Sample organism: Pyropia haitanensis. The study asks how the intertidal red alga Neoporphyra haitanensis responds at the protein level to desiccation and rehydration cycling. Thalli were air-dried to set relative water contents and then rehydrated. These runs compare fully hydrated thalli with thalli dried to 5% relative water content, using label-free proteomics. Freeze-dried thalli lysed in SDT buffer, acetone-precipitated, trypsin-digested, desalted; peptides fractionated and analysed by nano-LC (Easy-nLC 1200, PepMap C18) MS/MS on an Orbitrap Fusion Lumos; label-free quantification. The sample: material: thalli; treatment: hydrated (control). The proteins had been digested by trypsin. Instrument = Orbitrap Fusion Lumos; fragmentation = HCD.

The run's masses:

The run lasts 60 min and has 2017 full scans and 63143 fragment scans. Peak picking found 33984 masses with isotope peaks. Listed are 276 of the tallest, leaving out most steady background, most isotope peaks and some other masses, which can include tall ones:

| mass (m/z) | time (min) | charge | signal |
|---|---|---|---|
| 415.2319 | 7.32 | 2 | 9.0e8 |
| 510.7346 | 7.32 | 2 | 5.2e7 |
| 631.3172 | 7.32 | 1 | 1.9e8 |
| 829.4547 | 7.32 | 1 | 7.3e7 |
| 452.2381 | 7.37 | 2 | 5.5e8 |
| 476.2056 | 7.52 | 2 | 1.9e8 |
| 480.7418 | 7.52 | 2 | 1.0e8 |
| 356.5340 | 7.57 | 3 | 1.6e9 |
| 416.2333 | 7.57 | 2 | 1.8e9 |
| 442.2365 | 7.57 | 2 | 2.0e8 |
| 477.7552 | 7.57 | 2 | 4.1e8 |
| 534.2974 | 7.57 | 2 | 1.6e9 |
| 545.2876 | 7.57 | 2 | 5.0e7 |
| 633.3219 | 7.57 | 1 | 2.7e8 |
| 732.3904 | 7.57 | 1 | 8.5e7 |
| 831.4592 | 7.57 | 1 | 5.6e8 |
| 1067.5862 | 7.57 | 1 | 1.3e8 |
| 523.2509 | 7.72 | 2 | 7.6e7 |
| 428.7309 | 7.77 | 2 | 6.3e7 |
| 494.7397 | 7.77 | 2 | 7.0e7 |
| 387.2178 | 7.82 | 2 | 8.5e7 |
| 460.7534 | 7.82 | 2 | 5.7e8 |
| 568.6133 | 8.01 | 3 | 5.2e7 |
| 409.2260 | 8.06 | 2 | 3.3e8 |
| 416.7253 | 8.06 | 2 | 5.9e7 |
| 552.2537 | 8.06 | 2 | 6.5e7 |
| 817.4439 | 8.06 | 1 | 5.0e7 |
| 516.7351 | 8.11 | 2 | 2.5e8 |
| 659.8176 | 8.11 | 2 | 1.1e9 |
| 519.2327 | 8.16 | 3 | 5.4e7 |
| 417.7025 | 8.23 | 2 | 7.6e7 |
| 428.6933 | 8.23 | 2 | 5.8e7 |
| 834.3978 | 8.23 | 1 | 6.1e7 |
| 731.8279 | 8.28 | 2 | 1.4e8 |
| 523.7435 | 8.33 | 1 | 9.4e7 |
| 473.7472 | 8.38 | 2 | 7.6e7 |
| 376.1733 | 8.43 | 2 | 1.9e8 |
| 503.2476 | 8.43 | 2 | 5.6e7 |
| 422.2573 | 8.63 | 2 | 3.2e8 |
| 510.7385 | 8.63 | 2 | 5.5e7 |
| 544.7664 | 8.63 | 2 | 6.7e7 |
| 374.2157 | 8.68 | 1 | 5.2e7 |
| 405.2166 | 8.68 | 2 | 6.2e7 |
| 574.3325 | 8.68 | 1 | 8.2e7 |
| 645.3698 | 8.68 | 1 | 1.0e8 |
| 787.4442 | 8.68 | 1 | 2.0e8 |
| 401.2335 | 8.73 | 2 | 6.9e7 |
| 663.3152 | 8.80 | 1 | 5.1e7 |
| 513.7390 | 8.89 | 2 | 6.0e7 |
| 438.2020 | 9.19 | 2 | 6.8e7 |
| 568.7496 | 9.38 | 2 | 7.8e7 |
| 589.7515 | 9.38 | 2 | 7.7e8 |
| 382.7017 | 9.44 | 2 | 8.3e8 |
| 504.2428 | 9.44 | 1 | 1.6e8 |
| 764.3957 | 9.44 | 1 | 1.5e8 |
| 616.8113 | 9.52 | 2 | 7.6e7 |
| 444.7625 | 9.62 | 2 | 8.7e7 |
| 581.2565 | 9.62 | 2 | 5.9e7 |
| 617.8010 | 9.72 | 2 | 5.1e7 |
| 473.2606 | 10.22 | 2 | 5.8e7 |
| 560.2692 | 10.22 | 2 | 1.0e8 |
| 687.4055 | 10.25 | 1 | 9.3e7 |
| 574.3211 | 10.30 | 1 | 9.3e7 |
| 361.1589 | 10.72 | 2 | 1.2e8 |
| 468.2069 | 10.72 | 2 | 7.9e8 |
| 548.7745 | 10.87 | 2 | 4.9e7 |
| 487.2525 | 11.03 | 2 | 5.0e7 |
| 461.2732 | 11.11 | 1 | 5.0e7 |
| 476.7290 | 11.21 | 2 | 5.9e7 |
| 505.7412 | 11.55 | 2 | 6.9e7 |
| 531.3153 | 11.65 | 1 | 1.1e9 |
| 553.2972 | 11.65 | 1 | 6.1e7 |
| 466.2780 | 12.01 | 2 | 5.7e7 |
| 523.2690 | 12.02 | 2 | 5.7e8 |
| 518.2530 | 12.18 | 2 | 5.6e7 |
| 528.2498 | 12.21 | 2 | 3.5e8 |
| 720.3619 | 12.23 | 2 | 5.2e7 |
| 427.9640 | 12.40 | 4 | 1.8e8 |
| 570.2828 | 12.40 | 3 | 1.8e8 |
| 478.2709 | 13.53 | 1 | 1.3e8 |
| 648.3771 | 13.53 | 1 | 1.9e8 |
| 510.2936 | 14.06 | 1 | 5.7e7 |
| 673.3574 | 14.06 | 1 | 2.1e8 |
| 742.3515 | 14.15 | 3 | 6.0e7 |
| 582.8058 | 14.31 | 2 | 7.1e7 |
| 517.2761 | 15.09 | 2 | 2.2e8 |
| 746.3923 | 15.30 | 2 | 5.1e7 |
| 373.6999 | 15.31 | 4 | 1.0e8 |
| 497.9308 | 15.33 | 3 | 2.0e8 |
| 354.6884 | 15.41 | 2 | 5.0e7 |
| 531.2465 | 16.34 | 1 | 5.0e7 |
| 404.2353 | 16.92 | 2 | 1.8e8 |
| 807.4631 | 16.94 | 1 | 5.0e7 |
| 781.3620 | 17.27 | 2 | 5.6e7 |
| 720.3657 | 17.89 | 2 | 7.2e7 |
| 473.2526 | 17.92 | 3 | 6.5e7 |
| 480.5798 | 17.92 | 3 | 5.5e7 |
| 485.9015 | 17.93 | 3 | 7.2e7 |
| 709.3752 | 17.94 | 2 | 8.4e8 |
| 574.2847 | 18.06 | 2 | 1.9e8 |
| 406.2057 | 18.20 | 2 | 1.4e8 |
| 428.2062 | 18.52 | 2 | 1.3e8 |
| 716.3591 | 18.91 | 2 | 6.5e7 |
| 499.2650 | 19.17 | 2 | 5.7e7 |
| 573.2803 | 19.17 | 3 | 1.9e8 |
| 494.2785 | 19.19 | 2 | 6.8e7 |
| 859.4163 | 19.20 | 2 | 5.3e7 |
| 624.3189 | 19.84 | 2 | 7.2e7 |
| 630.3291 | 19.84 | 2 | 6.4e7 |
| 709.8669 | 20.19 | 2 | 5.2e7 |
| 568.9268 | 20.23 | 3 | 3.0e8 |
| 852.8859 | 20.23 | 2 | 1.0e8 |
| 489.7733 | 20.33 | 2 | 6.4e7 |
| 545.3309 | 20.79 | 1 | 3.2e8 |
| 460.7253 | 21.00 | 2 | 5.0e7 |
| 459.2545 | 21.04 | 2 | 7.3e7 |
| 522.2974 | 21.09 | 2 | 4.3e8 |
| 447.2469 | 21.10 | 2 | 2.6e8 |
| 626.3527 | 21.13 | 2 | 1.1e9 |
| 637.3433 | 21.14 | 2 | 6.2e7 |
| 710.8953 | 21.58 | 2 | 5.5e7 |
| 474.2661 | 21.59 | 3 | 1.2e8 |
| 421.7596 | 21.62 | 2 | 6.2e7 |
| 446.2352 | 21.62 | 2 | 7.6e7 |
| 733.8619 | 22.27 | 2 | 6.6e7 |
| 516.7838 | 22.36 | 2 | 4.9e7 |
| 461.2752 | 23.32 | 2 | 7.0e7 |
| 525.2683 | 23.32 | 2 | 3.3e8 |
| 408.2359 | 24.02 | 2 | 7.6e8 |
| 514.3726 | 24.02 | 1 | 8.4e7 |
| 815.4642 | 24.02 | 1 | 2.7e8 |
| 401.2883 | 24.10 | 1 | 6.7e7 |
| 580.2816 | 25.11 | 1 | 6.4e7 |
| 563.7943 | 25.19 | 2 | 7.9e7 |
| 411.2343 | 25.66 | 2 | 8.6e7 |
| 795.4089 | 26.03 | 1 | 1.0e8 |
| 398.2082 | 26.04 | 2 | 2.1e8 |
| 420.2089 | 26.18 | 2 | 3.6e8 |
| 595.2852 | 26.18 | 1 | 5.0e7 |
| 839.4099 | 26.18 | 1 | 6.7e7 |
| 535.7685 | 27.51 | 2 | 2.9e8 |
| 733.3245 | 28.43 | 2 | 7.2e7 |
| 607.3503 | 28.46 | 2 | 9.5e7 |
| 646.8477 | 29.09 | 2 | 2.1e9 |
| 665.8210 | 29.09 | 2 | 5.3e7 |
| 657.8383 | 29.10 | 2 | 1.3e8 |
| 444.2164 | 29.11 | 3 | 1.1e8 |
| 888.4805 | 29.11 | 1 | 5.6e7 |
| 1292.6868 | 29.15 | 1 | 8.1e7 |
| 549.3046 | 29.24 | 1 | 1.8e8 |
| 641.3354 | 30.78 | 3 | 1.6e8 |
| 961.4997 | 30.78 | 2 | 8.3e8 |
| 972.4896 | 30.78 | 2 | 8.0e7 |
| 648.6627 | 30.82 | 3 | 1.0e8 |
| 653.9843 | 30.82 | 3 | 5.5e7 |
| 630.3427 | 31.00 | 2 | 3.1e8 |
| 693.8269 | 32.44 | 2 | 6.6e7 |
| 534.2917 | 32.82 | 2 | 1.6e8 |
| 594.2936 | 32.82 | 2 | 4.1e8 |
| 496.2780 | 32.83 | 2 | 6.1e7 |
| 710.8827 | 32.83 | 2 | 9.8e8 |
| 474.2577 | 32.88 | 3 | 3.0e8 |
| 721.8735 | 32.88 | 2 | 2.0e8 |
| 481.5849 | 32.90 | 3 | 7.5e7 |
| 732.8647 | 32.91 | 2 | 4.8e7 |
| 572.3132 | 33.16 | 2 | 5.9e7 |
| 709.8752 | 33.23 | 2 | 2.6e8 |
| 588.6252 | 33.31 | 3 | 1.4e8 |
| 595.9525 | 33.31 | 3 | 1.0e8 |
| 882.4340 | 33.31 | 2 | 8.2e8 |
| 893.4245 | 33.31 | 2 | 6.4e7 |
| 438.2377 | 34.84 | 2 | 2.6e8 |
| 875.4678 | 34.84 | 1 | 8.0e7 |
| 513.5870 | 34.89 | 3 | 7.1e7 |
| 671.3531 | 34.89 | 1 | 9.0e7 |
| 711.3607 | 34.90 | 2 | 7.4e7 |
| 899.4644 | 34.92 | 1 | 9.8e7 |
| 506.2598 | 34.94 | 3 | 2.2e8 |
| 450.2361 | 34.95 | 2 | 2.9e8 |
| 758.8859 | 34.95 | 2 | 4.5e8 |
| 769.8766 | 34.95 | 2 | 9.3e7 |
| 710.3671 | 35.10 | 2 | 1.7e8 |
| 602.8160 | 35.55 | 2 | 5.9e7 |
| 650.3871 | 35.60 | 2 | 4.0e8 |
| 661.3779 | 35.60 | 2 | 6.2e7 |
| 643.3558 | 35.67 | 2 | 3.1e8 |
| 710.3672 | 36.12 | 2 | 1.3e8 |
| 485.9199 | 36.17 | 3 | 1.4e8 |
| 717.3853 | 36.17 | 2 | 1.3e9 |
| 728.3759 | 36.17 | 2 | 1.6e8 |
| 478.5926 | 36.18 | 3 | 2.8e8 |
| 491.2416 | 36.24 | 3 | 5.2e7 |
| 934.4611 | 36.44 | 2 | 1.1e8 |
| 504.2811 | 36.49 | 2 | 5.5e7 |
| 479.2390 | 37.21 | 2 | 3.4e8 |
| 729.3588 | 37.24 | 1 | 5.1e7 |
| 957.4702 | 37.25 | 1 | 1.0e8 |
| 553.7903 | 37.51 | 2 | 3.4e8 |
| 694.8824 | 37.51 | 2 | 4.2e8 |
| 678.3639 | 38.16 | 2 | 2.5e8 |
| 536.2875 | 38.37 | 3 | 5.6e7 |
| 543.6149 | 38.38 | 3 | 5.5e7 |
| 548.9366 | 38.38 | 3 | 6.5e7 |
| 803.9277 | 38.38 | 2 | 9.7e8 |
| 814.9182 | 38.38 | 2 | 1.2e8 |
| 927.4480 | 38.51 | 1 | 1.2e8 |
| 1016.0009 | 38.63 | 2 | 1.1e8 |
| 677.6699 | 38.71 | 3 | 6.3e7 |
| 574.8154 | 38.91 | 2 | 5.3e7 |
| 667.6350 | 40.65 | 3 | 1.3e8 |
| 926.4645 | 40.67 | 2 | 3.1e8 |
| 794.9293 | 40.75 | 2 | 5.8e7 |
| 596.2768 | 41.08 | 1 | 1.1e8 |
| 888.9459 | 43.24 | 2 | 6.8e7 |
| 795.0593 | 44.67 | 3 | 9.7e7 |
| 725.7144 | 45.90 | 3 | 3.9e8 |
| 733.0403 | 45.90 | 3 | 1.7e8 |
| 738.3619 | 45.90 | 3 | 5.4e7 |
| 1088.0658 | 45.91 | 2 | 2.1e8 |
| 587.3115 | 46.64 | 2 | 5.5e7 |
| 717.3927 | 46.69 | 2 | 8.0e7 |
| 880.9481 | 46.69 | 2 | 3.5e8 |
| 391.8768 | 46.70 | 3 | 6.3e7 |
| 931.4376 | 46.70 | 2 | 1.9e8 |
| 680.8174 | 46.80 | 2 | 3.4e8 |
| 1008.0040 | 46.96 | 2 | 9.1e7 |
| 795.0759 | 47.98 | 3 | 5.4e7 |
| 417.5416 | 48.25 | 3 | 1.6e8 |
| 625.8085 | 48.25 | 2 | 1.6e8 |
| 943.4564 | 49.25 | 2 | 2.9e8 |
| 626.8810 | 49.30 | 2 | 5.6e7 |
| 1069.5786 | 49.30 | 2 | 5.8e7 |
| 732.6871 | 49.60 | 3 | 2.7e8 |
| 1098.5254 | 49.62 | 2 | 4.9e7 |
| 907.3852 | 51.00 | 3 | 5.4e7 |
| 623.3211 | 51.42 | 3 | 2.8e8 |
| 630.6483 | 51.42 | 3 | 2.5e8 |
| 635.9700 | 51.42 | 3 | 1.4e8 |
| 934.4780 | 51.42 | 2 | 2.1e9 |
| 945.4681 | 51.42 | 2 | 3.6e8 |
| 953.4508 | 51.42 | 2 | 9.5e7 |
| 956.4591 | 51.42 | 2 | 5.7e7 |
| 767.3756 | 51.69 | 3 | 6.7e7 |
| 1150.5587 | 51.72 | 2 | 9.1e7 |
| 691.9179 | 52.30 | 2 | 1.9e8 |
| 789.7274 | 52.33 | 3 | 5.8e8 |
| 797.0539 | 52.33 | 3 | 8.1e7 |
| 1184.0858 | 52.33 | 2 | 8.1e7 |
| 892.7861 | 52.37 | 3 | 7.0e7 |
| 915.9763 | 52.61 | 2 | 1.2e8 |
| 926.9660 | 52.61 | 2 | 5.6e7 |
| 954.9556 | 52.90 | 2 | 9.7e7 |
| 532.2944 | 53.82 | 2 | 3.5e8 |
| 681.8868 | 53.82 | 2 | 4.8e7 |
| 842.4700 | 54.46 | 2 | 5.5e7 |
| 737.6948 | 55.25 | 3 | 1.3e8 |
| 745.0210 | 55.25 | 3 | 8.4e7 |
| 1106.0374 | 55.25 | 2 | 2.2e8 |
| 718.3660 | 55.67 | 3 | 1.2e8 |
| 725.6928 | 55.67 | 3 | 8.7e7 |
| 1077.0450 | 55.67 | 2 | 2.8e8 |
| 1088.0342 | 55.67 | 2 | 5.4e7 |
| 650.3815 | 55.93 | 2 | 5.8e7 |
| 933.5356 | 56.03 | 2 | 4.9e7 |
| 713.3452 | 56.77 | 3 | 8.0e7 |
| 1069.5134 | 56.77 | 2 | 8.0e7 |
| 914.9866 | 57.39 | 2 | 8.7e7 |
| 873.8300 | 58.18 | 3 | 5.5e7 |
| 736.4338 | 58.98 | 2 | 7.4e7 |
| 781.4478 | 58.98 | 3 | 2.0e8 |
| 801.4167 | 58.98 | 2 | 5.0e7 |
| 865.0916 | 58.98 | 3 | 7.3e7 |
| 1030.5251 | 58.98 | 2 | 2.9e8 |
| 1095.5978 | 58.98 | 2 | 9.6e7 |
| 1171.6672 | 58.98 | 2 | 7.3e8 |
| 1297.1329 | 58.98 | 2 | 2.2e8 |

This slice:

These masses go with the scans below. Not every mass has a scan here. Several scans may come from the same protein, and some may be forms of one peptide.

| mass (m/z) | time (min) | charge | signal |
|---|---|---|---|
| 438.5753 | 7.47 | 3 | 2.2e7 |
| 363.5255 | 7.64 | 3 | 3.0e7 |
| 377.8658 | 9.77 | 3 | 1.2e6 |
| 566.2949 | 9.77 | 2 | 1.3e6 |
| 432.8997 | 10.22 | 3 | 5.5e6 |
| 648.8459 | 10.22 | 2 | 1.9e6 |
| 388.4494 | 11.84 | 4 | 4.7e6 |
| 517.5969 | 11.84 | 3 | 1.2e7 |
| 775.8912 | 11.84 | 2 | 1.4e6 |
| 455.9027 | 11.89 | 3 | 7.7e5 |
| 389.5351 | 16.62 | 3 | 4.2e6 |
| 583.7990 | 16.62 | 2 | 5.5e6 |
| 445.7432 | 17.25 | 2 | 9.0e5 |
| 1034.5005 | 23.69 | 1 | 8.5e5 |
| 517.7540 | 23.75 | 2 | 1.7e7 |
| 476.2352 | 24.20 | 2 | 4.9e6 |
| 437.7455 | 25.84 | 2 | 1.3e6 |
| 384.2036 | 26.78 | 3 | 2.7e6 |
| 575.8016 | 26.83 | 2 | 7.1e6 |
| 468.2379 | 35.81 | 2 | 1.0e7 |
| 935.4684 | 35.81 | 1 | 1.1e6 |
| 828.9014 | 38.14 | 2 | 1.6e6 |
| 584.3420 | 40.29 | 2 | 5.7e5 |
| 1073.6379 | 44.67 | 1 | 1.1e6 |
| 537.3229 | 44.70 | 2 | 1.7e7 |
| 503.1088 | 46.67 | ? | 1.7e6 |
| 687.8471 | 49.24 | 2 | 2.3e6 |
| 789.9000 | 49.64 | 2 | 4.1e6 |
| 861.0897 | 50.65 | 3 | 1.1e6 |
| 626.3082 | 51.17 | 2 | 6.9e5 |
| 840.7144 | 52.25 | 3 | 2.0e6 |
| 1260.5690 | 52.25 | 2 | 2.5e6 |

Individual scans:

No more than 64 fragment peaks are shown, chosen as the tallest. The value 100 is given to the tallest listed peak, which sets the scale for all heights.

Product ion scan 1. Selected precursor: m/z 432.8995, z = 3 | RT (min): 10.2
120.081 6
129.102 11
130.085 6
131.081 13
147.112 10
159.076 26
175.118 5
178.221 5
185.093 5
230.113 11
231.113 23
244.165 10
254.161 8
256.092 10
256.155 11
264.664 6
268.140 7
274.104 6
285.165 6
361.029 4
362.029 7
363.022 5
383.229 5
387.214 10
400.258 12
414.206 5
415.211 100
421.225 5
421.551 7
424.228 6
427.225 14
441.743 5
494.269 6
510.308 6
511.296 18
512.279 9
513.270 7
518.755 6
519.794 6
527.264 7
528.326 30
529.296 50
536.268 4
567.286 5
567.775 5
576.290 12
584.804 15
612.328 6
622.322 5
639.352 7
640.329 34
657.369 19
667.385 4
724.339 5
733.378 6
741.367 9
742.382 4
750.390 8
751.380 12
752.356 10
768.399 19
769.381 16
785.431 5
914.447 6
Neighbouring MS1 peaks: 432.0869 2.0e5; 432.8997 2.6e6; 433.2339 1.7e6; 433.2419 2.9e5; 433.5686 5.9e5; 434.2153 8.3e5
Identified fragments:
120.081,imm(F)
129.102,y1-H2O
130.085,y1-NH3
147.112,y1
231.113,a2
244.165,y2
254.161,RP internal
256.155,y4-NH3 2+
264.664,y4 2+
285.165,QR internal
387.214,a3
414.206,EQR internal
415.211,b3
427.225,precursor-NH3 3+
441.743,y7 2+
511.296,y4-NH3
518.755,b8-NH3 2+
519.794,y8 2+
527.264,b8 2+
528.326,y4
567.286,b9-NH3 2+
612.328,a5
639.352,y5-H2O
640.329,b5
657.369,y5
768.399,y6-NH3
785.431,y6
Likeliest peptide: [Gln->pyro-Glu]-QFRPQEQRPK - 0.99
From: Phycobilisome rod-core linker polypeptide cpcG (cpcG, Q1XDC2, Pyropia yezoensis)

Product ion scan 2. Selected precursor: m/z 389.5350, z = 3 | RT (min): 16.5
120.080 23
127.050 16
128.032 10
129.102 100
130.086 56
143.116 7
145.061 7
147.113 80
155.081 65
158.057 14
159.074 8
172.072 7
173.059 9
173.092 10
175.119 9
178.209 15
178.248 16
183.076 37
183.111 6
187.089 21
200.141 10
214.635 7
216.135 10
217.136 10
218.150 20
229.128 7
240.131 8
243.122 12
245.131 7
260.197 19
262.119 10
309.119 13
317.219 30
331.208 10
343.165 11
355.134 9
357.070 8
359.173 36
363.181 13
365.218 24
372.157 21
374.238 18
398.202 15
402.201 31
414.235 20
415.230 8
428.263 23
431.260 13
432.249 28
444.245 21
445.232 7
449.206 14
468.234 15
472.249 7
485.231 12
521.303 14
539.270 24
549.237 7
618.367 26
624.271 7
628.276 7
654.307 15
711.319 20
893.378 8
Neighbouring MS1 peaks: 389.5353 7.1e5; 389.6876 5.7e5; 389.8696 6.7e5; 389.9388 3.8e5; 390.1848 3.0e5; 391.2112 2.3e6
Identified fragments:
120.080,imm(F)
129.102,y1-H2O
130.086,y1-NH3
147.113,y1
216.135,b2
260.197,y2
359.173,PFN internal
374.238,y3
402.201,b4
521.303,y4
549.237,b5
618.367,y5
628.276,b6-H2O
Likeliest peptide: SKGEM[Oxidation]PFNLK - 0.99
From: Phycobilisome rod-core linker polypeptide cpcG (cpcG, Q1XDC2, Pyropia yezoensis)

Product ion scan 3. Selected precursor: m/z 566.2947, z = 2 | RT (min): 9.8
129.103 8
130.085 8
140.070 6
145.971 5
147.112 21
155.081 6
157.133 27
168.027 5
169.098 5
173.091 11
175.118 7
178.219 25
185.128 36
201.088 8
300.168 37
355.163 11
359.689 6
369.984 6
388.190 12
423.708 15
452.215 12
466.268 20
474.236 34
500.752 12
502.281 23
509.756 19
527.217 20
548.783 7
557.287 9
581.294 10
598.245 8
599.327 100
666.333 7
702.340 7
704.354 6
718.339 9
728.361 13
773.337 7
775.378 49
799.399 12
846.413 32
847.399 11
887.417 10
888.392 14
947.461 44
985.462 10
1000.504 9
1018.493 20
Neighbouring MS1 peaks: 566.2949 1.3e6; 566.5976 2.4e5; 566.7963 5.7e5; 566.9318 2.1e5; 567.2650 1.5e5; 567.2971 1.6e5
Identified fragments:
129.103,y1-H2O
130.085,y1-NH3
147.112,y1
155.081,AT-H2O internal
157.133,a2
173.091,AT internal
185.128,b2
388.190,y7 2+
423.708,y8 2+
466.268,y4
474.236,y9 2+
500.752,y10-H2O 2+
509.756,y10 2+
557.287,precursor-H2O 2+
581.294,y5
666.333,b7
718.339,y6
775.378,y7
846.413,y8
947.461,y9
985.462,b10
1000.504,y10-H2O
1018.493,y10
Likeliest peptide: LATAGHDYGVK - 0.99
From: Uncharacterized protein (I4F81_006901, A0ACC3C2M6, Pyropia yezoensis)

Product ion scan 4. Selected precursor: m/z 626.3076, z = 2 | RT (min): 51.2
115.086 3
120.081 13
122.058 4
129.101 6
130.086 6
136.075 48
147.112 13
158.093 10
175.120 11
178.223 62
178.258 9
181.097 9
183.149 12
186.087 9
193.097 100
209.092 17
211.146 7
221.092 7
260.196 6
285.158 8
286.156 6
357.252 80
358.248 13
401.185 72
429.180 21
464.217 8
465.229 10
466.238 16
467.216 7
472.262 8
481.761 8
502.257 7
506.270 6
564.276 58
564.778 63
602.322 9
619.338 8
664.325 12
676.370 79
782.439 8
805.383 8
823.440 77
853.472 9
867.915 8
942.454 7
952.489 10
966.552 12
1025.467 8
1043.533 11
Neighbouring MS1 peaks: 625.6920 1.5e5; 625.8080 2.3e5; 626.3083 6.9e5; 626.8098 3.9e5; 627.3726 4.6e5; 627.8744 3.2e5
Identified fragments:
120.081,imm(F)
129.101,y1-H2O
130.086,y1-NH3
136.075,imm(Y)
147.112,y1
181.097,a2
209.092,b2
260.196,y2
357.252,y3
401.185,a4
429.180,b4
602.322,y5-NH3
619.338,y5
676.370,y6
823.440,y7
1043.533,y9
Likeliest peptide: [Gln->pyro-Glu]-QPGYFGFDPLK - 0.99
From: Uncharacterized protein (I4F81_006901, A0ACC3C2M6, Pyropia yezoensis)

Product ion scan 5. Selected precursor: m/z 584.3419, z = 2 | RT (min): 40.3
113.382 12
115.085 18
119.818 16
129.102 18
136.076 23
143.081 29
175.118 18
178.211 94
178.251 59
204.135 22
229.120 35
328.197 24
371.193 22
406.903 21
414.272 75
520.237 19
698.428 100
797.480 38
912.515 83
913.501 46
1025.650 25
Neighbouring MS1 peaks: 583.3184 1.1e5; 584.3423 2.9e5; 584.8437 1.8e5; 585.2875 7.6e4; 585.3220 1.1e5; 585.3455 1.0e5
Identified fragments:
115.085,a2
129.102,y1-H2O
143.081,b2
204.135,y2
229.120,ID internal
371.193,b4
414.272,y4
698.428,y7
797.480,y8
912.515,y9
Likeliest peptide: AAIDVIGNPLGK - 0.99
From: Uncharacterized protein (I4F81_006383, A0ACC3C1K0, Pyropia yezoensis)

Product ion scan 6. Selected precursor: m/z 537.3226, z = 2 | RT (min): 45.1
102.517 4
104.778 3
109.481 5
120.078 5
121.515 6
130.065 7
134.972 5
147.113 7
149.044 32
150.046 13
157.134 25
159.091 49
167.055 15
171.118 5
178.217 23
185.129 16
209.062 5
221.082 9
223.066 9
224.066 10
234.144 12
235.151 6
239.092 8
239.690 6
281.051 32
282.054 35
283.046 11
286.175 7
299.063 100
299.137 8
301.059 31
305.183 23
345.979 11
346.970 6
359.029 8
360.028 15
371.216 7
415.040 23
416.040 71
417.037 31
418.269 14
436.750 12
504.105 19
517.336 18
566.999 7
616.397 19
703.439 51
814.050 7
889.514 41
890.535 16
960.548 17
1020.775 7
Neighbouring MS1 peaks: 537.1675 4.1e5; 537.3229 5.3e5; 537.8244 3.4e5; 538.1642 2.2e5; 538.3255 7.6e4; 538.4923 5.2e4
Identified fragments:
147.113,y1
157.134,a2
159.091,imm(W)
185.129,b2
234.144,y2
286.175,SVV internal
305.183,y3
418.269,y4
436.750,y8-NH3 2+
517.336,y5
616.397,y6
703.439,y7
889.514,y8
960.548,y9
Likeliest peptide: LAWSVVIASK - 0.99
From: Phycobilisome rod-core linker polypeptide cpcG (cpcG, Q1XDC2, Pyropia yezoensis)

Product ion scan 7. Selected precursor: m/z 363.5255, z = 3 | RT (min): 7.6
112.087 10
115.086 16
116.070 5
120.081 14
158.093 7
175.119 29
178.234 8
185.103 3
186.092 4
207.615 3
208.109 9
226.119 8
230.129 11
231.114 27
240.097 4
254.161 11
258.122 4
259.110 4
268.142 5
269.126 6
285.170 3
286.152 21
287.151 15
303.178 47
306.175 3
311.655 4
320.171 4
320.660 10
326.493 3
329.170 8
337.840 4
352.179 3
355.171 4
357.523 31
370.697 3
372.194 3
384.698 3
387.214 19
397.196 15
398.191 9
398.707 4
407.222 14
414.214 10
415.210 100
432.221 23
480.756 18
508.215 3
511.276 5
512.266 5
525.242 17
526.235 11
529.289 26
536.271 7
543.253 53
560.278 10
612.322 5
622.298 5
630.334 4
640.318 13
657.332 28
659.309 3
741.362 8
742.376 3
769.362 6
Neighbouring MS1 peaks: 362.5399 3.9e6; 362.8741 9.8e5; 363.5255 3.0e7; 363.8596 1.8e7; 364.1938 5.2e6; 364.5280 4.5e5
Identified fragments:
112.087,imm(R-NH3)
120.081,imm(F)
158.093,y1-NH3
175.119,y1
207.615,b3-H2O 2+
208.109,b3-NH3 2+
226.119,PQ internal
254.161,RP internal
258.122,b2-H2O
259.110,b2-NH3
286.152,y2-NH3
303.178,y2
320.171,b5-H2O 2+
329.170,y5 2+
357.523,precursor-H2O 3+
398.707,y6-NH3 2+
407.222,y6 2+
414.214,y3-H2O
415.210,b3-NH3
432.221,y3
480.756,y7 2+
511.276,b4-H2O
512.266,b4-NH3
529.289,b4
543.253,y4-NH3
560.278,y4
640.318,b5-NH3
657.332,y5
769.362,b6-NH3
Likeliest peptide: QFRPQEQR - 0.99
From: Phycobilisome rod-core linker polypeptide cpcG (cpcG, Q1XDC2, Pyropia yezoensis)

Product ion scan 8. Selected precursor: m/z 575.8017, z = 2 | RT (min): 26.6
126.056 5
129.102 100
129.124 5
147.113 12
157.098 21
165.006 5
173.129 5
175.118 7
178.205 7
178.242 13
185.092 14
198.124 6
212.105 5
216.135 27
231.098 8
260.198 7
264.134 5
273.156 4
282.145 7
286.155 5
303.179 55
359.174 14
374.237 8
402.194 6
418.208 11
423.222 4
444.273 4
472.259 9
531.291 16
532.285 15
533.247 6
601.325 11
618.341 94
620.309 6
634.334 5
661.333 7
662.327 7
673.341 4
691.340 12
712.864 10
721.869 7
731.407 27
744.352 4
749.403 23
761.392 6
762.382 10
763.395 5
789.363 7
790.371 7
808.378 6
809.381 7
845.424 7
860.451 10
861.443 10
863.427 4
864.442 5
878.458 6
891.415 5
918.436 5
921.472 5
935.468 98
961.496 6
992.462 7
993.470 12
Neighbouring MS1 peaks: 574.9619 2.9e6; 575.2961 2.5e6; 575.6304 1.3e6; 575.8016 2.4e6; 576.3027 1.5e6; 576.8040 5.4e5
Compared with scan 2, the neutral mass is about 15.99 Da lighter. The peaks in common include scan 2's b2, b4, y1, y2 and y3. Moved by the same mass: scan 2's b5 to 533.247.
Identified fragments:
129.102,y1-H2O
147.113,y1
198.124,b2-H2O
216.135,b2
260.198,y2
273.156,b3
359.174,PFN internal
374.237,y3
402.194,b4
472.259,PFNL internal
532.285,y9 2+
533.247,b5
749.403,y6
891.415,b8
918.436,y8-NH3
935.468,y8
Likeliest peptide: SKGEMPFNLK - 0.99
From: Phycobilisome rod-core linker polypeptide cpcG (cpcG, Q1XDC2, Pyropia yezoensis)

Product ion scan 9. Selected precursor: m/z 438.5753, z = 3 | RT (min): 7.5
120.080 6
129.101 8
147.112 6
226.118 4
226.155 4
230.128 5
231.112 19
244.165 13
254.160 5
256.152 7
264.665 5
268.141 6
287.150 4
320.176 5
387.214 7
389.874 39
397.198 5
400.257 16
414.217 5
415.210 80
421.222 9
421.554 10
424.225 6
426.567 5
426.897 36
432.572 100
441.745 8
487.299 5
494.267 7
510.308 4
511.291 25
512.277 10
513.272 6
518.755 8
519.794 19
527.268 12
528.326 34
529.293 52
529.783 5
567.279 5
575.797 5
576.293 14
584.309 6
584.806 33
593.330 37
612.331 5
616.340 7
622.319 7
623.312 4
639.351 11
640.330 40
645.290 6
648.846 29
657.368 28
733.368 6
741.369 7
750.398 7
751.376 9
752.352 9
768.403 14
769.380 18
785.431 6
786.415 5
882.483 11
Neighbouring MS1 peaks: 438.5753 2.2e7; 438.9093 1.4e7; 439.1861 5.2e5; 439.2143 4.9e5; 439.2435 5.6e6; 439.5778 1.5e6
Compared with scan 1, this peptide measures about 17.03 Da heavier. Recurring here: that scan's y1, y2, y4, y4 2+, y5, y6, y7 2+ and y8 2+.
Identified fragments:
120.080,imm(F)
129.101,y1-H2O
147.112,y1
226.118,PQ internal
226.155,y2-H2O
244.165,y2
254.160,RP internal
256.152,y4-NH3 2+
264.665,y4 2+
320.176,b5-H2O 2+
414.217,b3-H2O
415.210,b3-NH3
432.572,precursor-H2O 3+
441.745,y7 2+
511.291,y4-NH3
519.794,y8 2+
527.268,b8-NH3 2+
528.326,y4
529.293,b4
575.797,b9-NH3 2+
584.309,b9 2+
584.806,y9-NH3 2+
593.330,y9 2+
639.351,y5-H2O
640.330,b5-NH3
657.368,y5
768.403,y6-NH3
785.431,y6
882.483,y7
Likeliest peptide: QFRPQEQRPK - 0.99
From: Phycobilisome rod-core linker polypeptide cpcG (cpcG, Q1XDC2, Pyropia yezoensis)

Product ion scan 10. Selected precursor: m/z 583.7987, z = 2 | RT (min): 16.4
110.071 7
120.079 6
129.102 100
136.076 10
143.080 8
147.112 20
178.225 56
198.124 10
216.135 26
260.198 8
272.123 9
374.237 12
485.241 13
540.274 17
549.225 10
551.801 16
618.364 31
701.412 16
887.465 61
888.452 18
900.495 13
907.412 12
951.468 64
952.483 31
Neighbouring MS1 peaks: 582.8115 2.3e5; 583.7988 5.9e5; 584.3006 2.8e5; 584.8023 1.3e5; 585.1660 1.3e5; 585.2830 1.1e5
Same neutral mass as scan 2, at another charge and at about the same time. Recurring here: that scan's b2, b5, y1, y2, y3 and y5.
Identified fragments:
120.079,imm(F)
129.102,y1-H2O
147.112,y1
198.124,b2-H2O
216.135,b2
260.198,y2
374.237,y3
485.241,b5-CH4SO
540.274,y9 2+
549.225,b5
551.801,precursor-CH4SO 2+
618.364,y5
887.465,y8-CH4SO
907.412,b8
951.468,y8
Likeliest peptide: SKGEM[Oxidation]PFNLK - 0.99
From: Phycobilisome rod-core linker polypeptide cpcG (cpcG, Q1XDC2, Pyropia yezoensis)

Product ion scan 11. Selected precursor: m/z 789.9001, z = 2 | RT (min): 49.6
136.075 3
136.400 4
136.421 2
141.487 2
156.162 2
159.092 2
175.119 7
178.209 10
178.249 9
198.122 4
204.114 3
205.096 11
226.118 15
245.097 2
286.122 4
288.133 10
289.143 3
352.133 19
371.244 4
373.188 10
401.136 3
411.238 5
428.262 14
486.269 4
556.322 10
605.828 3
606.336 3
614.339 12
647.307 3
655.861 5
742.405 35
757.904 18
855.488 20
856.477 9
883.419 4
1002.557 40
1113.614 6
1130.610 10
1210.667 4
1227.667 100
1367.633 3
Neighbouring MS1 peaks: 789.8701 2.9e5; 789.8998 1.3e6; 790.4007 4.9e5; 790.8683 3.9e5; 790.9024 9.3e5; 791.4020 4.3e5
Identified fragments:
159.092,imm(W)
175.119,y1
198.122,PQ-CO internal
205.096,b2
226.118,PQ internal
245.097,M[Oxidation]P internal
288.133,b3-CH4SO
352.133,b3
371.244,y3
373.188,PQF internal
411.238,y4-NH3
428.262,y4
556.322,y5
605.828,y10-NH3 2+
614.339,y10 2+
742.405,y6
757.904,precursor-CH4SO 2+
855.488,y7
1002.557,y8
1130.610,y9
1227.667,y10
Likeliest peptide: FGM[Oxidation]PQFIWQGPVR - 0.99
From: Phycobilisome rod-core linker polypeptide cpcG (cpcG, Q1XDC2, Pyropia yezoensis)

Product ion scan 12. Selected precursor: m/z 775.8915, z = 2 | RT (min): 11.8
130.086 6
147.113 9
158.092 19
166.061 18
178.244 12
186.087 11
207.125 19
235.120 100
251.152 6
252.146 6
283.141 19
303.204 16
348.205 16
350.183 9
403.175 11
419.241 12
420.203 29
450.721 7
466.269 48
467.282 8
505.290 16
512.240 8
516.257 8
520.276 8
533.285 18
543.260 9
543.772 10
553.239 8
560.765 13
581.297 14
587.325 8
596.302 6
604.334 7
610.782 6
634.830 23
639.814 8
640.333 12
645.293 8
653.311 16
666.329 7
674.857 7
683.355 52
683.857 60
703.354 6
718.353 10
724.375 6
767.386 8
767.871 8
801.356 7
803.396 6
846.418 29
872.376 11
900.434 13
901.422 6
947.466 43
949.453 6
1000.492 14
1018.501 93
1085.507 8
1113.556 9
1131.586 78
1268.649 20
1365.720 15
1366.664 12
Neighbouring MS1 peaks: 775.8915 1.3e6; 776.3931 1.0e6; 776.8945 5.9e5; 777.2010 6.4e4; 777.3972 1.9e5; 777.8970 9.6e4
Relative to scan 3, the neutral mass is about 419.19 Da heavier. Shared peaks include that scan's y1, y4, y5, y6, y8, y9 and y10. Shifted by that mass: that scan's b2 to 604.334 (b6 here), b7 to 1085.507 (b11 here).
Identified fragments:
130.086,y1-NH3
147.113,y1
158.092,a2
186.087,b2
207.125,PH-CO internal
235.120,PH internal
251.152,HL internal
283.141,b3
303.204,y3
348.205,PHL internal
403.175,b4-NH3
419.241,APHL internal
420.203,b4
466.269,y4
505.290,a5
516.257,b5-NH3
533.285,b5
543.260,b11 2+
581.297,y5
604.334,b6
634.830,y12 2+
653.311,b13 2+
683.355,y13 2+
683.857,y13 2+ M+1
718.353,y6
767.386,precursor-NH3 2+
846.418,y8
947.466,y9
1000.492,y10-H2O
1018.501,y10
1085.507,b11
1113.556,y11-H2O
1131.586,y11
1268.649,y12
1365.720,y13
Likeliest peptide: NAPHLATAGHDYGVK - 0.99
From: Uncharacterized protein (I4F81_006901, A0ACC3C2M6, Pyropia yezoensis)

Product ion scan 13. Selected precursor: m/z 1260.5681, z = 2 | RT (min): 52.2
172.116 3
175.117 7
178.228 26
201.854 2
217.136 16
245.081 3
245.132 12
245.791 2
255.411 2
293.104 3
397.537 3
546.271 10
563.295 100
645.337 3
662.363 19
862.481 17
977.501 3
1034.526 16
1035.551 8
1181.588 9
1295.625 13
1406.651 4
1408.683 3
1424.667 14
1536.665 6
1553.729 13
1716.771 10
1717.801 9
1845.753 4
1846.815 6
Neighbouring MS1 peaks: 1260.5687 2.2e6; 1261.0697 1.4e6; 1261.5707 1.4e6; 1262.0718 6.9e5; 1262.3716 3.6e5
Identified fragments:
175.117,y1
217.136,a2
245.132,b2
546.271,y4-NH3
563.295,y4
645.337,y5-NH3
662.363,y5
862.481,y7
977.501,y8
1034.526,y9
1181.588,y10
1295.625,y11
1406.651,y12-H2O
1424.667,y12
1553.729,y13
1716.771,y14
Likeliest peptide: MLLDSDEYEENFGDSIVPYQR - 0.99
From: Phycobilisome rod-core linker polypeptide cpcG (cpcG, Q1XDC2, Pyropia yezoensis)

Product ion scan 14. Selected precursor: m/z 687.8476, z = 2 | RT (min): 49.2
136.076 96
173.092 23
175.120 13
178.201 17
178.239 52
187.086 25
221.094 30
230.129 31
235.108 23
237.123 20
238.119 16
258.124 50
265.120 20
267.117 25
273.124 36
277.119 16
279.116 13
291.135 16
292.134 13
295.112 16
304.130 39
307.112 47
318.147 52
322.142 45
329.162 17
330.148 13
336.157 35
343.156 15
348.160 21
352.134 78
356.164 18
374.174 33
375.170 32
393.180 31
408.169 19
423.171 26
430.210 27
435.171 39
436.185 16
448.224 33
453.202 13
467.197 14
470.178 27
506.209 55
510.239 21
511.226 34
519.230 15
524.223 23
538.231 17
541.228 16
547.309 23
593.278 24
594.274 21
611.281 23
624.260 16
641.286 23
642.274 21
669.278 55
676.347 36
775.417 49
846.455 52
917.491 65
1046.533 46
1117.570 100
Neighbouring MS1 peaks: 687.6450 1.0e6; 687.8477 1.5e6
Identified fragments:
175.120,y1
230.129,a2
258.124,b2
329.162,b3
547.309,y5
676.347,y6
775.417,y7
846.455,y8
917.491,y9
1046.533,y10
1117.570,y11
Likeliest peptide: AWAEAAVEMAGLR - 0.99
From: Uncharacterized protein (I4F81_002105, A0ACC3BNM2, Pyropia yezoensis)

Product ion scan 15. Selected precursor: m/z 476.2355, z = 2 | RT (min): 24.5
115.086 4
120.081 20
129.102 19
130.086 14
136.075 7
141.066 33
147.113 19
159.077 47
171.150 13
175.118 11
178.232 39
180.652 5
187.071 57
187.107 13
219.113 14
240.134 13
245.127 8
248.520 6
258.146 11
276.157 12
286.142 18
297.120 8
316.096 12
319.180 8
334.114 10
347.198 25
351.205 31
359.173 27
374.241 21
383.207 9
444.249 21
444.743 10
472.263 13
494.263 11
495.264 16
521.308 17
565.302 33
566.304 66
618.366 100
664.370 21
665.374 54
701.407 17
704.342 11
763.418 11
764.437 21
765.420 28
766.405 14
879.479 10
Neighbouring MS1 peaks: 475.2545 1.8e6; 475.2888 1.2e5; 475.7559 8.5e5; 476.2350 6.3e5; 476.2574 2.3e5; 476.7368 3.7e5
Compared with scan 10, the neutral mass is about 215.13 Da lighter. Shared peaks include scan 10's y1, y3 and y5.
Identified fragments:
120.081,imm(F)
129.102,y1-H2O
130.086,y1-NH3
147.113,y1
159.077,a2
187.071,b2
316.096,b3-H2O
351.205,y6-CH4SO 2+
359.173,PFN internal
374.241,y3
383.207,y6 2+
521.308,y4
618.366,y5
Likeliest peptide: GEM[Oxidation]PFNLK - 0.99
From: Phycobilisome rod-core linker polypeptide cpcG (cpcG, Q1XDC2, Pyropia yezoensis)
Probable co-eluting peptide: ADVVAFAEK/2 at m/z 475.25, with y2 276.157, b3 286.142, y4 494.263, y5 565.302, y6 664.370

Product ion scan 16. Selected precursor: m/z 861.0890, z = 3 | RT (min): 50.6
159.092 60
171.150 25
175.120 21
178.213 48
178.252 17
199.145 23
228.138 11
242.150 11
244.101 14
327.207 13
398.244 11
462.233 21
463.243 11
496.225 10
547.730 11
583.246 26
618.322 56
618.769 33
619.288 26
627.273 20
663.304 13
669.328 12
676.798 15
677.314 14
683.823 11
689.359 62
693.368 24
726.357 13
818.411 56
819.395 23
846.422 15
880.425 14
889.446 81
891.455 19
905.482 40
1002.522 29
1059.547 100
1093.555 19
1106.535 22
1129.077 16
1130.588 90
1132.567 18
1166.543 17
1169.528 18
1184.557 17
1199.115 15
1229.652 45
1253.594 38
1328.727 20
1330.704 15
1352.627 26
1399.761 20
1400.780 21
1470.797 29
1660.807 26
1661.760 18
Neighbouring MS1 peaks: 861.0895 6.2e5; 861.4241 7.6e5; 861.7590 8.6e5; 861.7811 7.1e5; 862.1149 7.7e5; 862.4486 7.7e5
Identified fragments: nothing assigned
Likeliest peptide: unidentified

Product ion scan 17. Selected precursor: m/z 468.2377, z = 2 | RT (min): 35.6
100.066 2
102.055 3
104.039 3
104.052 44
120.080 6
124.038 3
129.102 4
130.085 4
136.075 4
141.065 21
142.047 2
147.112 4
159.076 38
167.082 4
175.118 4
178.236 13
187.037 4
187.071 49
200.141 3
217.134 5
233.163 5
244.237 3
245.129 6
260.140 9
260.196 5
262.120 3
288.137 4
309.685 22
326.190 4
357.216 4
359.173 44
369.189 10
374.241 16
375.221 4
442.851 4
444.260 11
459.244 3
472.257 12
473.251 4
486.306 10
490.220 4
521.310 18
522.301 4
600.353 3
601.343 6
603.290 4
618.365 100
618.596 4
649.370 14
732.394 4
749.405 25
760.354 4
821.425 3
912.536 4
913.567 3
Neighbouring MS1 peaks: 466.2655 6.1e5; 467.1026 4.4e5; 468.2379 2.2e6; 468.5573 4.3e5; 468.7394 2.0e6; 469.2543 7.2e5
Relative to scan 15, the neutral mass is about 16.00 Da lighter. Shared peaks include scan 15's b2, y1, y3, y4 and y5.
Identified fragments:
102.055,imm(E)
104.052,imm(M)
120.080,imm(F)
129.102,y1-H2O
130.085,y1-NH3
147.112,y1
159.076,a2
187.071,b2
217.134,PF-CO internal
245.129,PF internal
260.196,y2
262.120,FN internal
309.685,y5 2+
357.216,y3-NH3
359.173,PFN internal
374.241,y3
472.257,PFNL internal
521.310,y4
601.343,y5-NH3
618.365,y5
749.405,y6
Likeliest peptide: GEMPFNLK - 0.99
From: Phycobilisome rod-core linker polypeptide cpcG (cpcG, Q1XDC2, Pyropia yezoensis)

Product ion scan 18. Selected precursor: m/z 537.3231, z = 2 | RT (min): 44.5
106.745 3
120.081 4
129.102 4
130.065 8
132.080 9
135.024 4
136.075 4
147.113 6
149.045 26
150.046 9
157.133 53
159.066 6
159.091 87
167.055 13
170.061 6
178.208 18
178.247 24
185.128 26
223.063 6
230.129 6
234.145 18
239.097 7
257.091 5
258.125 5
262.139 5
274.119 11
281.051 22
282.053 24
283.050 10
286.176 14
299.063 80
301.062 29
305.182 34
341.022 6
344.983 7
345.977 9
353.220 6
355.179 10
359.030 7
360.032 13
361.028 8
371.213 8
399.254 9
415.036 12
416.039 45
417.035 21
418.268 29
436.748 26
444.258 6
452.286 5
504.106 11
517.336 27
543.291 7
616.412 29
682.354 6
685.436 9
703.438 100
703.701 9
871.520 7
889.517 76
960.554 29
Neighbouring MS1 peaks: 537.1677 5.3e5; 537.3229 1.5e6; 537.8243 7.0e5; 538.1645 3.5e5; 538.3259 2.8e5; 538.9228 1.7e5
The same precursor as scan 6. Recurring here: scan 6's y2, y3, y4, y5, y6, y7, y8 and y9.
Identified fragments:
129.102,y1-H2O
147.113,y1
157.133,a2
159.091,imm(W)
185.128,b2
230.129,AW-CO internal
234.145,y2
258.125,AW internal
274.119,WS internal
286.176,SVV internal
305.182,y3
371.213,b3
418.268,y4
436.748,y8-NH3 2+
517.336,y5
616.412,y6
703.438,y7
889.517,y8
960.554,y9
Likeliest peptide: LAWSVVIASK - 0.99
From: Phycobilisome rod-core linker polypeptide cpcG (cpcG, Q1XDC2, Pyropia yezoensis)

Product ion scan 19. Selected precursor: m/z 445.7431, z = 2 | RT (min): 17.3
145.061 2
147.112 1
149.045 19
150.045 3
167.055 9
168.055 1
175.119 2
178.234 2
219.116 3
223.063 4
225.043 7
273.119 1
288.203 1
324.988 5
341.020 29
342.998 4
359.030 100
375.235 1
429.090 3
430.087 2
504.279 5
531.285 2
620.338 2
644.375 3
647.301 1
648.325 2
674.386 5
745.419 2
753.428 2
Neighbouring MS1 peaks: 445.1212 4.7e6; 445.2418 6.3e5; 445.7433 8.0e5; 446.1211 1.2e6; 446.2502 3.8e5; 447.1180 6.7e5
Identified fragments:
145.061,b2
175.119,y1
273.119,b4
288.203,y2
375.235,y3
504.279,y4
674.386,y6
745.419,y7
Likeliest peptide: SGAGIESLR as its M+1 isotope - 0.90
From: Small ribosomal subunit protein uS3c (rps3, Q1XDI0, Pyropia yezoensis)

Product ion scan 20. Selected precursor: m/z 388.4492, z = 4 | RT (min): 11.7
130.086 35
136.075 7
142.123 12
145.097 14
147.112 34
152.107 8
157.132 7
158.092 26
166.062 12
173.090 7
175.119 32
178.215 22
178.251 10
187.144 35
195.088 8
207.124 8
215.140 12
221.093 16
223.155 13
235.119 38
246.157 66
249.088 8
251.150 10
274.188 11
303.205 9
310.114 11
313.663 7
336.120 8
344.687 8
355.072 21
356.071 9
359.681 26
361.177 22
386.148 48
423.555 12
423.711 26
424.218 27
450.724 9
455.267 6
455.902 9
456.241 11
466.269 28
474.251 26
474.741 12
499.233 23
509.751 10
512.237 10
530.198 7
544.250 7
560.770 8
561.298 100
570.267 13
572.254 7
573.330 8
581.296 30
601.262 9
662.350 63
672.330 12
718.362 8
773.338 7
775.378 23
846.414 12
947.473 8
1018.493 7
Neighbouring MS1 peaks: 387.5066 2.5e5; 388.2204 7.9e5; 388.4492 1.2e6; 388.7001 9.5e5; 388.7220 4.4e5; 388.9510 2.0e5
The same neutral mass as scan 12, at another charge and at about the same time. The peaks in common include that scan's y1, y3, y4, y5, y6, y8, y9 and y10.
Identified fragments:
130.086,y1-NH3
136.075,imm(Y)
147.112,y1
152.107,y3 2+
158.092,a2
303.205,y3
310.114,GHD internal
336.120,DYG internal
359.681,y6 2+
423.555,y12 3+
423.711,y8 2+
455.902,y13 3+
456.241,y13 3+ M+1
466.269,y4
509.751,y10 2+
581.296,y5
718.362,y6
775.378,y7
846.414,y8
947.473,y9
1018.493,y10
Likeliest peptide: NAPHLATAGHDYGVK - 0.99
From: Uncharacterized protein (I4F81_006901, A0ACC3C2M6, Pyropia yezoensis)

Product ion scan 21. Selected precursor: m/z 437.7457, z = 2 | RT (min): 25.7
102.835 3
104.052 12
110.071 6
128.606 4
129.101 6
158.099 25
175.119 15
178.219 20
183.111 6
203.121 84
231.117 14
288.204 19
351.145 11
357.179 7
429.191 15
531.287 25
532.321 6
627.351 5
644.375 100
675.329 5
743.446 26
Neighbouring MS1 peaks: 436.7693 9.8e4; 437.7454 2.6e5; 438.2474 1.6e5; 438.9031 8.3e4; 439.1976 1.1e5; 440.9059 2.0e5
Identified fragments:
104.052,imm(M)
175.119,y1
203.121,a2
231.117,b2
288.204,y2
357.179,LNE internal
531.287,y4
627.351,y5-NH3
644.375,y5
743.446,y6
Likeliest peptide: MVLNEIR - 0.98
From: Uncharacterized protein (I4F81_010588, A0ACC3CE24, Pyropia yezoensis)

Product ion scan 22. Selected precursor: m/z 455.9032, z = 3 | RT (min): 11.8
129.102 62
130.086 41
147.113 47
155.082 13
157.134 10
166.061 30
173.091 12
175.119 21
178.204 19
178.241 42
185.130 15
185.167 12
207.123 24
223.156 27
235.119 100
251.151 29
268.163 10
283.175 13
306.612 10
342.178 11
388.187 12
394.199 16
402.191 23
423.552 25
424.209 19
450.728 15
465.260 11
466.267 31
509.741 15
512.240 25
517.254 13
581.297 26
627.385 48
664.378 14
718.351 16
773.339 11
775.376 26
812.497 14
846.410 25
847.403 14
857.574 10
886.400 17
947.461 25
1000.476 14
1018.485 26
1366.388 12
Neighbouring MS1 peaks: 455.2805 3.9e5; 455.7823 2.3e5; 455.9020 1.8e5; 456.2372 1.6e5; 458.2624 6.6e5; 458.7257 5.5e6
Relative to scan 20, this peptide measures about 185.08 Da lighter. The peaks in common include scan 20's y4, y5, y6, y7, y8, y9, y10 and y12 3+.
Identified fragments:
129.102,y1-H2O
130.086,y1-NH3
147.113,y1
155.082,AT-H2O internal
157.134,LA-CO internal
173.091,AT internal
185.130,LA internal
207.123,a2
223.156,HL-CO internal
235.119,b2
251.151,HL internal
388.187,y7 2+
423.552,y12 3+
466.267,y4
581.297,y5
718.351,y6
775.376,y7
846.410,y8
947.461,y9
1000.476,y10-H2O
1018.485,y10
Likeliest peptide: PHLATAGHDYGVK - 0.99
From: Uncharacterized protein (I4F81_006901, A0ACC3C2M6, Pyropia yezoensis)

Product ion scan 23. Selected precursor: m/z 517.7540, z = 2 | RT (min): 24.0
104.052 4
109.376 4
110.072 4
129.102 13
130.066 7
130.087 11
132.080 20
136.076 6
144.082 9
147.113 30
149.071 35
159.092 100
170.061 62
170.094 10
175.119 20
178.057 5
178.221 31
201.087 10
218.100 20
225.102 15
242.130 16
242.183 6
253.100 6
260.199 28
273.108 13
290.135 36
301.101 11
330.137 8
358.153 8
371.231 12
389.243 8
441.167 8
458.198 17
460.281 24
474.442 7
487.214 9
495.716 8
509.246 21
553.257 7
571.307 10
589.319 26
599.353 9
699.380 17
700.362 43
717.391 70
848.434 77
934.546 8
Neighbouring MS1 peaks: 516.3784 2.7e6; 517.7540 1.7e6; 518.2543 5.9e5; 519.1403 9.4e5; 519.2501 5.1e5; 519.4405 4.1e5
Identified fragments:
104.052,imm(M)
129.102,y1-H2O
130.087,y1-NH3
147.113,y1
159.092,imm(W)
201.087,EA internal
260.199,y2
290.135,a2
371.231,y3-H2O
389.243,y3
460.281,y4
509.246,precursor-NH3 2+
571.307,y5-H2O
589.319,y5
699.380,y6-H2O
700.362,y6-NH3
717.391,y6
848.434,y7
Likeliest peptide: WMQEAEIK - 0.99
From: Uncharacterized protein (I4F81_006901, A0ACC3C2M6, Pyropia yezoensis)

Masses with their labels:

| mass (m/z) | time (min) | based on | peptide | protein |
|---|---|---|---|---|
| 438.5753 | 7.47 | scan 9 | QFRPQEQRPK | cpcG |
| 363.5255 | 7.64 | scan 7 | QFRPQEQR | cpcG |
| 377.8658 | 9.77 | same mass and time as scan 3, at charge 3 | LATAGHDYGVK | Uncharacterized protein (A0ACC3C2M6) |
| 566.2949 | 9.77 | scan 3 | LATAGHDYGVK | Uncharacterized protein (A0ACC3C2M6) |
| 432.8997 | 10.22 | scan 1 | [Gln->pyro-Glu]-QFRPQEQRPK | cpcG |
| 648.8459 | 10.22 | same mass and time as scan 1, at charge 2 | [Gln->pyro-Glu]-QFRPQEQRPK | cpcG |
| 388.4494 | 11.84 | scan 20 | NAPHLATAGHDYGVK | Uncharacterized protein (A0ACC3C2M6) |
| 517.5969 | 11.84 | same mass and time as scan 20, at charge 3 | NAPHLATAGHDYGVK | Uncharacterized protein (A0ACC3C2M6) |
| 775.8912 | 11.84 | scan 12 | NAPHLATAGHDYGVK | Uncharacterized protein (A0ACC3C2M6) |
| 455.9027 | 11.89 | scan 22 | PHLATAGHDYGVK | Uncharacterized protein (A0ACC3C2M6) |
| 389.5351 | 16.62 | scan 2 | SKGEM[Oxidation]PFNLK | cpcG |
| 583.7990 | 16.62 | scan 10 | SKGEM[Oxidation]PFNLK | cpcG |
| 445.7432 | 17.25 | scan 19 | SGAGIESLR as its M+1 isotope | rps3 |
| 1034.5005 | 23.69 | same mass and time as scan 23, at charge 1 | WMQEAEIK | Uncharacterized protein (A0ACC3C2M6) |
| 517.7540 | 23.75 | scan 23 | WMQEAEIK | Uncharacterized protein (A0ACC3C2M6) |
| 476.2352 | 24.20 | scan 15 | GEM[Oxidation]PFNLK | cpcG |
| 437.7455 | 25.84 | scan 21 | MVLNEIR | Uncharacterized protein (A0ACC3CE24) |
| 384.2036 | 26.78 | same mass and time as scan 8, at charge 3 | SKGEMPFNLK | cpcG |
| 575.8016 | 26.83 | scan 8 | SKGEMPFNLK | cpcG |
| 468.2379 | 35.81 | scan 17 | GEMPFNLK | cpcG |
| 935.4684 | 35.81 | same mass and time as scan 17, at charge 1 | GEMPFNLK | cpcG |
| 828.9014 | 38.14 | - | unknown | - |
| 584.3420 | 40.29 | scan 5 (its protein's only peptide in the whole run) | AAIDVIGNPLGK | Uncharacterized protein (A0ACC3C1K0) (rests on one peptide) |
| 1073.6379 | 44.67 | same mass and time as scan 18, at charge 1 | LAWSVVIASK | cpcG |
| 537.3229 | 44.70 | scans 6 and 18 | LAWSVVIASK | cpcG |
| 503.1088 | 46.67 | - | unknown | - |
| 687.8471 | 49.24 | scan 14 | AWAEAAVEMAGLR | Uncharacterized protein (A0ACC3BNM2) |
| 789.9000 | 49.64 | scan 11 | FGM[Oxidation]PQFIWQGPVR | cpcG |
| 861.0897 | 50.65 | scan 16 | unknown | - |
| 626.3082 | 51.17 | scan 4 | [Gln->pyro-Glu]-QPGYFGFDPLK | Uncharacterized protein (A0ACC3C2M6) |
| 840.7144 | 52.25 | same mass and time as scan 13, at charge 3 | MLLDSDEYEENFGDSIVPYQR | cpcG |
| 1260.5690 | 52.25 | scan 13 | MLLDSDEYEENFGDSIVPYQR | cpcG |

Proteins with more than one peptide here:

- Scans 1, 2, 6, 7, 8, 9, 10, 11, 13, 15, 17 and 18: 7 peptides of Phycobilisome rod-core linker polypeptide cpcG (cpcG, Q1XDC2, Pyropia yezoensis). These scans cover residues 126-135, 143-163, 171-180 and 192-214 of its 232 residues.
- Scans 3, 4, 12, 20, 22 and 23: 5 peptides of Uncharacterized protein (I4F81_006901, A0ACC3C2M6, Pyropia yezoensis). These scans cover residues 196-203, 228-242 and 274-284 of its 333 residues.